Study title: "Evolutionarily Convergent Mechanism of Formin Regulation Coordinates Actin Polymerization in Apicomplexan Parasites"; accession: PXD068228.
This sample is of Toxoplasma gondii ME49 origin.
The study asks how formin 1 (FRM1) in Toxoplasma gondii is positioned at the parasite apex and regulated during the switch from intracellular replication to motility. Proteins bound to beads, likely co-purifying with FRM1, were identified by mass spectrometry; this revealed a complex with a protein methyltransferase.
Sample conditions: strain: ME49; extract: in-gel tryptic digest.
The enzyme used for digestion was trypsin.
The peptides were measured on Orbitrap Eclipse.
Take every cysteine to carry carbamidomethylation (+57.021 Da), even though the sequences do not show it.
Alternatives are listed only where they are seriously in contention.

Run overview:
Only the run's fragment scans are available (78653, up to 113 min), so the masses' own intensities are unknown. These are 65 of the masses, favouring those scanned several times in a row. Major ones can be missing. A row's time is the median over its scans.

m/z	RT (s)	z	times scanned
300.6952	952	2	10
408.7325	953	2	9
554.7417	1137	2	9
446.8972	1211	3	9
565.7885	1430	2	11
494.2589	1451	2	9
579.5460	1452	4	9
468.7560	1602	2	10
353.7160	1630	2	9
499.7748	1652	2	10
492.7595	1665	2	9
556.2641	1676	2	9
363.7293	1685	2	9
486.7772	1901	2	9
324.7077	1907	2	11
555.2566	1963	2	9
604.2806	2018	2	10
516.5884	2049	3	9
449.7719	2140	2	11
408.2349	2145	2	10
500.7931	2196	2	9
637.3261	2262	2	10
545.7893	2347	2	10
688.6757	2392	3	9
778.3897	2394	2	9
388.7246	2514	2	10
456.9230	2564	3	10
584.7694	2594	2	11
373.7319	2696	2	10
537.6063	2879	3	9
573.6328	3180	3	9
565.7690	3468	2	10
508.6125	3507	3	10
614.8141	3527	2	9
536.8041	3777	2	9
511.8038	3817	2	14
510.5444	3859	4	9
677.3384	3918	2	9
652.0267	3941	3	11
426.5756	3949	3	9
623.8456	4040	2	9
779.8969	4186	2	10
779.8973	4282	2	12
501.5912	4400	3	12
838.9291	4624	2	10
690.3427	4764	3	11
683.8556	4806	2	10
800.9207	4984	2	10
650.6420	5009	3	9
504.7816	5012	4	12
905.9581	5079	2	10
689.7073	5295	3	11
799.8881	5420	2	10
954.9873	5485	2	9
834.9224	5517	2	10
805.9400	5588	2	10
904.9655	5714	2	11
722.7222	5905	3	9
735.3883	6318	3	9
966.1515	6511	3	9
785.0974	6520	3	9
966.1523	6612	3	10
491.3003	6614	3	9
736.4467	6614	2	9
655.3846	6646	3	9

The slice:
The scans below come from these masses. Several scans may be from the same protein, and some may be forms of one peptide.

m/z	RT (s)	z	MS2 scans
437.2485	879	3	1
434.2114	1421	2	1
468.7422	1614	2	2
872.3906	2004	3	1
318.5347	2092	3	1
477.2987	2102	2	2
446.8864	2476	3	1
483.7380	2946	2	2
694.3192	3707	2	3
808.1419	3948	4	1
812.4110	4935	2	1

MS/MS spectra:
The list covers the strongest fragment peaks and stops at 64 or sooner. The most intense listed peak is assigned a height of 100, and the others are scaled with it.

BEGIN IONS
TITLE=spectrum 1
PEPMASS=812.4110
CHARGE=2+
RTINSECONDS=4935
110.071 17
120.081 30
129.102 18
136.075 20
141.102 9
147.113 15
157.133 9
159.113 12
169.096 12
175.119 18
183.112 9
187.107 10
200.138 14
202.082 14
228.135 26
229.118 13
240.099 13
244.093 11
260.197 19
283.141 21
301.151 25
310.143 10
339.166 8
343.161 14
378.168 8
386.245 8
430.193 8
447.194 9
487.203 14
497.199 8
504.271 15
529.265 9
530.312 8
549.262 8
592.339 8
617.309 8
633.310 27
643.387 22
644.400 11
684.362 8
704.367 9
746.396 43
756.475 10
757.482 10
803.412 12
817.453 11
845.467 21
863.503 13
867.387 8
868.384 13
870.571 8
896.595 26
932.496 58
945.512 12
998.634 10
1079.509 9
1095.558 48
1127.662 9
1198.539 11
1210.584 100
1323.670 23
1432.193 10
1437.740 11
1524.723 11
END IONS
Peak annotations:
- y1, 147.113
- y2, 260.197
- y4, 504.271
- y5, 633.310
- y6, 746.396
- y7, 845.467
- y8, 932.496
- y9, 1095.558
- y10, 1210.584
- y11, 1323.670
- b2, 187.107
- b3, 301.151
- b5, 529.265
- y1-H2O, 129.102
- b2-H2O, 169.096
- b3-H2O, 283.141
- a2, 159.113
- parent-H2O++, 803.412
- int. NL-CO, 200.138
- int. SN, 202.082
- int. NL, 228.135
- int. LD, 229.118
- int. NLD, 343.161
- int. SNLD, 430.193
- int. LEED, 487.203
- imm Y, 136.075
Top hit: VSNLDYSVLEEDLK - very strong
From: RNA recognition motif-containing protein (TGME49_291330, A0A125YM76)

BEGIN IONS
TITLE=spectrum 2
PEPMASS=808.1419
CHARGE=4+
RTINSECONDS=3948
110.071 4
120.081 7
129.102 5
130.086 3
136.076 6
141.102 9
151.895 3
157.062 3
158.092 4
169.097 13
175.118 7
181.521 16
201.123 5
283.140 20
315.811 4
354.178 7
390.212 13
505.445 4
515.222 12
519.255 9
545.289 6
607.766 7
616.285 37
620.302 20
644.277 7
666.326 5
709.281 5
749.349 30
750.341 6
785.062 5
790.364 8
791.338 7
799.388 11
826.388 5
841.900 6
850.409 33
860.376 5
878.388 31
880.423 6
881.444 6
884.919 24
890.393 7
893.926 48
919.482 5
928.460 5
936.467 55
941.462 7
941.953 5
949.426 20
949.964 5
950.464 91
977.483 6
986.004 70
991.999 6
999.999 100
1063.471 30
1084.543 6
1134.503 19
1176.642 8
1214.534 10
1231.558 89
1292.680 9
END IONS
Peak annotations:
- y1, 175.118
- y4, 390.212
- y5, 519.255
- y6, 620.302
- y7, 749.349
- y8, 878.388
- y9, 949.426
- y10, 1063.471
- y11, 1134.503
- y12, 1231.558
- y12++, 616.285
- b4, 515.222
- b6, 791.338
- b7, 890.393
- b15++, 850.409
- b16++, 893.926
- b17++, 950.464
- b18++, 999.999
- y1-NH3, 158.092
- y8-H2O, 860.376
- y12-NH3, 1214.534
- y12-NH3++, 607.766
- y21-H2O++, 1084.543
- b15-NH3++, 841.900
- b16-H2O++, 884.919
- b17-H2O++, 941.462
- b17-NH3++, 941.953
- int. PA-CO, 141.102
- int. PA, 169.097
- int. LS, 201.123
- int. PAN, 283.140
- int. PANA, 354.178
- imm F, 120.081
Top hit: RNEDEFVGPSRPLSDSLVPANAEETEGSAR - very strong
From: Uncharacterized protein (TGME49_218800, S8G8R3)

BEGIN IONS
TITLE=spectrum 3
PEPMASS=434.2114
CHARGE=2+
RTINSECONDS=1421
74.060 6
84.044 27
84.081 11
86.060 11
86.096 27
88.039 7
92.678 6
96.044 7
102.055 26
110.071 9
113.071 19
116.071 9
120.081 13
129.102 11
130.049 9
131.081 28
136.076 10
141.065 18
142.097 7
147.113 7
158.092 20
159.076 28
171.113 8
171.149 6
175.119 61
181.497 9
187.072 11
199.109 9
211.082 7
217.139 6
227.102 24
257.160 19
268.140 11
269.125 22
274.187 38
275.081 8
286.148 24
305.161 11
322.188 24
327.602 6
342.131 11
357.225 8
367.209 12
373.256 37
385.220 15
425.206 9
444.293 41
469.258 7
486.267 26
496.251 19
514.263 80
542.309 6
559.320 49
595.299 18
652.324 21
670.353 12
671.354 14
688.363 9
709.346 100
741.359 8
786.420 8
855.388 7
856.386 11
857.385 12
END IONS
Peak annotations:
- y1, 175.119
- y2, 322.188
- y4, 595.299
- y5, 652.324
- y6, 709.346
- b2, 159.076
- y1-NH3, 158.092
- y2-NH3, 305.161
- b2-H2O, 141.065
- a2, 131.081
- parent-H2O++, 425.206
- int. GGC, 275.081
- imm T, 74.060
- imm L/I, 86.096
- imm F, 120.081
Top hit: GTGGCIFR - very strong
From: RNA recognition motif-containing protein (TGME49_291330, A0A125YM76)

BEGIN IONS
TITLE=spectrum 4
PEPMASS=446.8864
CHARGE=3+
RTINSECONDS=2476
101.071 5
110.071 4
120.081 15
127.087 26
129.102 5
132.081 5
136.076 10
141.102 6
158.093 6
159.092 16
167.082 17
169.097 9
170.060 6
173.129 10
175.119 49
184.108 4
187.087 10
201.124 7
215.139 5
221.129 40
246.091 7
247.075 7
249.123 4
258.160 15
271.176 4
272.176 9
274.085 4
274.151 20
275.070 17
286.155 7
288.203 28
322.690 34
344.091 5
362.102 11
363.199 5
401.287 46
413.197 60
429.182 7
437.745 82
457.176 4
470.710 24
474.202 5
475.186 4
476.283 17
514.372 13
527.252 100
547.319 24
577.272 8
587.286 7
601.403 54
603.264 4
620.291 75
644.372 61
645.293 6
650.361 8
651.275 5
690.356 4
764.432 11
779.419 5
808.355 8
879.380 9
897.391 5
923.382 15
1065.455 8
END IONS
Peak annotations:
- y1, 175.119
- y4++, 274.151
- y6++, 413.197
- y7++, 470.710
- y8++, 527.252
- y9++, 620.291
- b2, 286.155
- y1-NH3, 158.093
- y5-NH3, 645.293
- y6-NH3, 808.355
- y7-NH3, 923.382
- a2, 258.160
- imm Y, 136.076
- imm W, 159.092
Top hit: VWIDYDRTDR - very strong
From: RNA recognition motif-containing protein (TGME49_291330, A0A125YM76)

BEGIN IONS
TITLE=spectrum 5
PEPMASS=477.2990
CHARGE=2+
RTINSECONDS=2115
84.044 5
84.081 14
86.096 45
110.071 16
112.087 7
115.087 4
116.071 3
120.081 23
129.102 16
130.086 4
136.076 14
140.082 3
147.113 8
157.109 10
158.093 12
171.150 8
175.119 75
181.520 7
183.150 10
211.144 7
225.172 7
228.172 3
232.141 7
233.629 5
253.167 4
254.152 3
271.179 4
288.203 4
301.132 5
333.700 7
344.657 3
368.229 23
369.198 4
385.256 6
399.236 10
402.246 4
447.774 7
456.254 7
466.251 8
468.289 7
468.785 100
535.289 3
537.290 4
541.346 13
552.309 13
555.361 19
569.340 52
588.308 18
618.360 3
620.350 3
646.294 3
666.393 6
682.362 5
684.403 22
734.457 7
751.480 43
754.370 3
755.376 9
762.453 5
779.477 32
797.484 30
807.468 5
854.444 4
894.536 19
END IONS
Peak annotations:
- y1, 175.119
- y2, 288.203
- y3, 385.256
- y5, 555.361
- y6, 684.403
- y7, 797.484
- b3, 399.236
- b4, 456.254
- b5, 569.340
- b6, 666.393
- b6++, 333.700
- b7, 779.477
- y1-H2O, 157.109
- y1-NH3, 158.093
- y2-NH3, 271.179
- y3-NH3, 368.229
- b2-NH3, 253.167
- b5-NH3, 552.309
- b7-NH3, 762.453
- a5, 541.346
- a7, 751.480
- parent-H2O++, 468.289
- parent-NH3++, 468.785
- int. LP-CO, 183.150
- int. LP, 211.144
- imm E-H2O, 84.044
- imm L/I, 86.096
- imm R-NH3, 112.087
Top hit: RLEGLPLR - very strong
From: RNA recognition motif-containing protein (TGME49_291330, A0A125YM76)

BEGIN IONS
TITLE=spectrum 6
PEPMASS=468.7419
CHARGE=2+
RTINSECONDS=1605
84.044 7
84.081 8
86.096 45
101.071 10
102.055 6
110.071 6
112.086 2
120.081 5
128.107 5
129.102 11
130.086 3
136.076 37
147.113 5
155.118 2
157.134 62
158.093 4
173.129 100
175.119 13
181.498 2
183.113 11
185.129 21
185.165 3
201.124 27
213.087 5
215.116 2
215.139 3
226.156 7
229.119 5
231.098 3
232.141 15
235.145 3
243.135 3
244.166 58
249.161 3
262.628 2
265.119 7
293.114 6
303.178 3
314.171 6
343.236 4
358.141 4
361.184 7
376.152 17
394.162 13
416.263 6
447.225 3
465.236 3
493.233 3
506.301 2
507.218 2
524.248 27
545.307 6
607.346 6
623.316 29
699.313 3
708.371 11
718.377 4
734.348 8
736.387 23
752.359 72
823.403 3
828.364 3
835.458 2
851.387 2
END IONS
Peak annotations:
- y1, 175.119
- y2, 232.141
- y3, 361.184
- y4, 524.248
- y4++, 262.628
- y5, 623.316
- y6, 752.359
- b2, 185.129
- b3, 314.171
- y1-NH3, 158.093
- y2-NH3, 215.116
- y4-NH3, 507.218
- y6-H2O, 734.348
- a2, 157.134
- int. IE-CO, 215.139
- int. EV, 229.119
- int. IE, 243.135
- int. YE-CO, 265.119
- int. YE, 293.114
- imm E-H2O, 84.044
- imm L/I, 86.096
- imm E, 102.055
- imm R-NH3, 112.086
- imm Y, 136.076
Top hit: AIEVYEGR - very strong
From: RNA recognition motif-containing protein (TGME49_291330, A0A125YM76)
Probably mixed in: TVETYVPK, 2+, precursor 468.76. Ions: y1 147.113, b2 201.124, y2 244.166, y3 343.236, y4 506.301, y5 607.346, y6 736.387, y7 835.458

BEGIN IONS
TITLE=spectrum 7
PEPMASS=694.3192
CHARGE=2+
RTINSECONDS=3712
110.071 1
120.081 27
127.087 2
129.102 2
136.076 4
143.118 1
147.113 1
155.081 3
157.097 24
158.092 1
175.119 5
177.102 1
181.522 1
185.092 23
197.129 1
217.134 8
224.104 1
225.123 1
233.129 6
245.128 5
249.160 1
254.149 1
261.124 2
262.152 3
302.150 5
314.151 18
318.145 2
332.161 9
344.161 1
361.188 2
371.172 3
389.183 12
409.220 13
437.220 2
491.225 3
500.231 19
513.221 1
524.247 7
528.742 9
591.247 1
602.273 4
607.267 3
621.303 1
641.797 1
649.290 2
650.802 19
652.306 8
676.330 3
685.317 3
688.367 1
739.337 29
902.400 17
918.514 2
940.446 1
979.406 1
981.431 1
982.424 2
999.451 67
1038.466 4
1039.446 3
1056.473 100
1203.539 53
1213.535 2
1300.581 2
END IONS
Peak annotations:
- y1, 175.119
- y2, 262.152
- y3, 409.220
- y4, 524.247
- y5, 652.306
- y6, 739.337
- y7, 902.400
- y8, 999.451
- y8++, 500.231
- y9, 1056.473
- y9++, 528.742
- y10, 1203.539
- y10++, 602.273
- y11++, 650.802
- b2, 185.092
- b3, 332.161
- b4, 389.183
- y1-NH3, 158.092
- y8-NH3, 982.424
- y8-H2O++, 491.225
- y9-H2O, 1038.466
- y9-NH3, 1039.446
- y11-H2O++, 641.797
- b3-H2O, 314.151
- b4-H2O, 371.172
- a2, 157.097
- a4, 361.188
- parent-H2O++, 685.317
- int. GP-CO, 127.087
- int. GP, 155.081
- int. PF-CO, 217.134
- int. PY-CO, 233.129
- int. PF, 245.128
- int. PY, 261.124
- int. PFG, 302.150
- int. GPY, 318.145
- imm F, 120.081
- imm Y, 136.076
Top hit: SPFGPYSQDFSR - very strong
From: RNA recognition motif-containing protein (TGME49_291330, A0A125YM76)

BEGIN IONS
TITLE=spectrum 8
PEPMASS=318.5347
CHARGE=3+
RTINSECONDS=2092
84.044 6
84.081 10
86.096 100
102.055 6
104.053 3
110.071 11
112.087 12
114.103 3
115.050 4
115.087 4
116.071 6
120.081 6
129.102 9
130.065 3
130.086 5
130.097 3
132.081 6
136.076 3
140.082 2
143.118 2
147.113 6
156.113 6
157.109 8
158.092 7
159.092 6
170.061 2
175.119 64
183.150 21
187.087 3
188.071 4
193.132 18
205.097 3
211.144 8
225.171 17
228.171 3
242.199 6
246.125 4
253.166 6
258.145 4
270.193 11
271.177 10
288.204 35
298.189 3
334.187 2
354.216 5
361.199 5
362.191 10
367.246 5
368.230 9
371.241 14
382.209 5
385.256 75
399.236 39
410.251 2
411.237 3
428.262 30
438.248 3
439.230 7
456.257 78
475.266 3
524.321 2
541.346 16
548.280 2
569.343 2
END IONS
Same neutral mass as scan 5, in a different charge state and at about the same time. Recurring here: scan 5's b3, b4, b5, y1, y2 and y3.
Peak annotations:
- y1, 175.119
- y2, 288.204
- y3, 385.256
- y3++, 193.132
- b2, 270.193
- b3, 399.236
- b4, 456.257
- b5, 569.343
- y1-H2O, 157.109
- y1-NH3, 158.092
- y2-NH3, 271.177
- y3-H2O, 367.246
- y3-NH3, 368.230
- b2-NH3, 253.166
- b3-NH3, 382.209
- b4-H2O, 438.248
- b4-NH3, 439.230
- a2, 242.199
- a3, 371.241
- a4, 428.262
- a5, 541.346
- int. LP-CO, 183.150
- int. LP, 211.144
- imm E-H2O, 84.044
- imm L/I, 86.096
- imm E, 102.055
- imm R-NH3, 112.087
Top hit: RLEGLPLR - very strong
From: RNA recognition motif-containing protein (TGME49_291330, A0A125YM76)

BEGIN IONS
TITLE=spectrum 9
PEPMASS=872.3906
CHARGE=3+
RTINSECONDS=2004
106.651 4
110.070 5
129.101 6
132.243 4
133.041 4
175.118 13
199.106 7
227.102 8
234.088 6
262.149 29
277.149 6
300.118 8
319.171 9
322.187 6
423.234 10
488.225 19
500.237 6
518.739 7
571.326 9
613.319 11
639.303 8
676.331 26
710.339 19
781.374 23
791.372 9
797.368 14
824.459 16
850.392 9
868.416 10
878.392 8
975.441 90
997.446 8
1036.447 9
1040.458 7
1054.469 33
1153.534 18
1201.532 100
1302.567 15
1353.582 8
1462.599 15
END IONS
Peak annotations:
- y1, 175.118
- y2, 262.149
- y3, 319.171
- y7, 676.331
- y8, 791.372
- y9, 878.392
- y10, 975.441
- y10++, 488.225
- y12, 1201.532
- y13, 1302.567
- y14, 1462.599
- b3, 322.187
- b4, 423.234
- b6, 639.303
- b7, 710.339
- b8, 781.374
- b9, 868.416
- b10, 997.446
- b11, 1054.469
- b12, 1153.534
- b9-H2O, 850.392
- b11-H2O, 1036.447
- b11-H2O++, 518.739
- b21-H2O++, 1040.458
- int. TP, 199.106
- int. PE, 227.102
- int. PSD, 300.118
- imm H, 110.070
- imm C(cam), 133.041
Top hit: ALHTSEAASEGVCTPEPSDSAAQGSR - very strong
From: Uncharacterized protein (TGME49_218800, S8G8R3)

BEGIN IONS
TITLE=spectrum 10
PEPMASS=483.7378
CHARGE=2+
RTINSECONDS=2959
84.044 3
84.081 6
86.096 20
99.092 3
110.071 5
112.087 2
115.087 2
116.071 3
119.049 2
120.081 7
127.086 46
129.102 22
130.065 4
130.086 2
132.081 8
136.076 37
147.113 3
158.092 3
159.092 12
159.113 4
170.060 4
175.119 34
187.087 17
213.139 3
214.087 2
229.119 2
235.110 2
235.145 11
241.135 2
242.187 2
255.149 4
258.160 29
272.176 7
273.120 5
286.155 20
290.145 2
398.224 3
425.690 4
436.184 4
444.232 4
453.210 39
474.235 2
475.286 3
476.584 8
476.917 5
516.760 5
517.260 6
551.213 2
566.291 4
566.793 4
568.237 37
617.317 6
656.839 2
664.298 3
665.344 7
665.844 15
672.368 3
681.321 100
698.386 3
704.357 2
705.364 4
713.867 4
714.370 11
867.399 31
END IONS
Peak annotations:
- y1, 175.119
- y2, 290.145
- y3, 453.210
- y4, 568.237
- y5, 681.321
- y6, 867.399
- b2, 286.155
- y1-NH3, 158.092
- y2-NH3, 273.120
- y3-NH3, 436.184
- y4-NH3, 551.213
- y5-NH3, 664.298
- y6-NH3++, 425.690
- a2, 258.160
- int. ID, 229.119
- imm L/I, 86.096
- imm R-NH3, 112.087
- imm Y, 136.076
- imm W, 159.092
Top hit: VWIDYDR - very strong
From: RNA recognition motif-containing protein (TGME49_291330, A0A125YM76)

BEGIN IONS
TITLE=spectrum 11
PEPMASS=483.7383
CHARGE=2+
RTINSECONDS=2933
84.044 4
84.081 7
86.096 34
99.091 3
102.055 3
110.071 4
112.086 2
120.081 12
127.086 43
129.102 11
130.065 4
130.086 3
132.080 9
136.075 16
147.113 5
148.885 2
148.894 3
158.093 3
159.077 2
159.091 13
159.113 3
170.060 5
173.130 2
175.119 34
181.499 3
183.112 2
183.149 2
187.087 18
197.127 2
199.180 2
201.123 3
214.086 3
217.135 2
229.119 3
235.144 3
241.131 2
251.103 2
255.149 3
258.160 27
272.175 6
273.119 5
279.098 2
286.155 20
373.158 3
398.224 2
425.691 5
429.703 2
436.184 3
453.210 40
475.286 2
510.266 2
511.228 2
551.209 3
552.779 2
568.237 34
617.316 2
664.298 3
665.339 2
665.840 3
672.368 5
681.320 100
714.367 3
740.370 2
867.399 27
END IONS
Same precursor as scan 10 and at about the same time. Recurring here: that scan's b2, y1, y3, y4, y5 and y6.
Peak annotations:
- y1, 175.119
- y3, 453.210
- y4, 568.237
- y5, 681.320
- y6, 867.399
- b2, 286.155
- y1-NH3, 158.093
- y2-NH3, 273.119
- y3-NH3, 436.184
- y4-NH3, 551.209
- y5-NH3, 664.298
- y6-NH3++, 425.691
- a2, 258.160
- int. ID-CO, 201.123
- int. ID, 229.119
- int. DY-CO, 251.103
- int. DY, 279.098
- imm L/I, 86.096
- imm R-NH3, 112.086
- imm Y, 136.075
- imm W, 159.091
Top hit: VWIDYDR - very strong
From: RNA recognition motif-containing protein (TGME49_291330, A0A125YM76)

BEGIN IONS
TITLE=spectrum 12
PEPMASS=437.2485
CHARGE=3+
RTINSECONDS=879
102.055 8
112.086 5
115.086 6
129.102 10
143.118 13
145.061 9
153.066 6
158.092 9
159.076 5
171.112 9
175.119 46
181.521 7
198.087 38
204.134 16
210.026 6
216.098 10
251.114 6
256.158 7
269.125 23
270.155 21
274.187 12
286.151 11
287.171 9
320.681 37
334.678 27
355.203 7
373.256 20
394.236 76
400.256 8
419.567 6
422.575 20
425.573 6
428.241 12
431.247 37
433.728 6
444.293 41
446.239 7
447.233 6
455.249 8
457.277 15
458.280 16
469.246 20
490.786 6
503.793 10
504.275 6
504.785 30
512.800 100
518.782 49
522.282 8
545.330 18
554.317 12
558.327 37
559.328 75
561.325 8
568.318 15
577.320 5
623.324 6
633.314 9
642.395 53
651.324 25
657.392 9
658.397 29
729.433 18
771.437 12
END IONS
Peak annotations:
- y1, 175.119
- y2, 274.187
- y3, 373.256
- y4, 444.293
- y6, 642.395
- y7, 771.437
- y9++, 512.800
- y10+++, 394.236
- b2, 286.151
- b4++, 270.155
- b5++, 334.678
- b7++, 433.728
- b8++, 469.246
- b9++, 518.782
- b10++, 568.318
- y1-NH3, 158.092
- y9-H2O++, 503.793
- b2-NH3, 269.125
- b4-NH3, 522.282
- b5-NH3, 651.324
- a1, 102.055
- parent-H2O+++, 431.247
- int. AV-CO, 143.118
- int. AV, 171.112
- imm R-NH3, 112.086
Top hit: ERPREPTAVVR - very strong
From: RNA recognition motif-containing protein (TGME49_291330, A0A125YM76)
Probably mixed in: GSAVTGPVGK, 2+, precursor 436.75. Ions: b2 145.061, y2 204.134, b3 216.098, y4 400.256, y5 457.277, y6 558.327, y7 657.392

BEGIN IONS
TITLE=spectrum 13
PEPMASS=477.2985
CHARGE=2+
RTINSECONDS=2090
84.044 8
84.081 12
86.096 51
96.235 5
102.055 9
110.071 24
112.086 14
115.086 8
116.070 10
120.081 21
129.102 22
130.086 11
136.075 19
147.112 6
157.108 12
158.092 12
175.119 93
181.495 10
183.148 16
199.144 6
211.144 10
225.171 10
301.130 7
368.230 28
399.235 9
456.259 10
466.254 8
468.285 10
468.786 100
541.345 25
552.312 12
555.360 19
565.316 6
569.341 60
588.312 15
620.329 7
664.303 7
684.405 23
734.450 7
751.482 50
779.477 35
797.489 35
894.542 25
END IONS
Same neutral mass as scan 8, in a different charge state and at about the same time. Shared peaks include that scan's b3, b4, b5 and y1.
Peak annotations:
- y1, 175.119
- y5, 555.360
- y6, 684.405
- y7, 797.489
- b3, 399.235
- b4, 456.259
- b5, 569.341
- b7, 779.477
- y1-H2O, 157.108
- y1-NH3, 158.092
- y3-NH3, 368.230
- b5-NH3, 552.312
- a5, 541.345
- a7, 751.482
- parent-NH3++, 468.786
- int. LP-CO, 183.148
- int. LP, 211.144
- imm E-H2O, 84.044
- imm L/I, 86.096
- imm E, 102.055
- imm R-NH3, 112.086
Top hit: RLEGLPLR - very strong
From: RNA recognition motif-containing protein (TGME49_291330, A0A125YM76)

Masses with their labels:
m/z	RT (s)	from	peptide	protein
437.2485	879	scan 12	ERPREPTAVVR	RNA recognition motif-containing protein (A0A125YM76)
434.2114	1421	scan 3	GTGGCIFR	RNA recognition motif-containing protein (A0A125YM76)
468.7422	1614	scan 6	AIEVYEGR	RNA recognition motif-containing protein (A0A125YM76)
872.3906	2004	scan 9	ALHTSEAASEGVCTPEPSDSAAQGSR	Uncharacterized protein (S8G8R3)
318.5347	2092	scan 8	RLEGLPLR	RNA recognition motif-containing protein (A0A125YM76)
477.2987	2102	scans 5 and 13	RLEGLPLR	RNA recognition motif-containing protein (A0A125YM76)
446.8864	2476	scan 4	VWIDYDRTDR	RNA recognition motif-containing protein (A0A125YM76)
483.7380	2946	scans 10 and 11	VWIDYDR	RNA recognition motif-containing protein (A0A125YM76)
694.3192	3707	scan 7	SPFGPYSQDFSR	RNA recognition motif-containing protein (A0A125YM76)
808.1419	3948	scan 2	RNEDEFVGPSRPLSDSLVPANAEETEGSAR	Uncharacterized protein (S8G8R3)
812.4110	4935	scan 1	VSNLDYSVLEEDLK	RNA recognition motif-containing protein (A0A125YM76)

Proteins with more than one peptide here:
- Scans 1, 3, 4, 5, 6, 7, 8, 10, 11, 12 and 13: 8 peptides of RNA recognition motif-containing protein (TGME49_291330, A0A125YM76). These scans cover residues 111-135, 147-156, 159-166, 174-189 and 202-213 of its 228 residues.
- Scans 2 and 9: 2 peptides of Uncharacterized protein (TGME49_218800, S8G8R3). These scans cover residues 84-109 and 895-924 of its 1196 residues.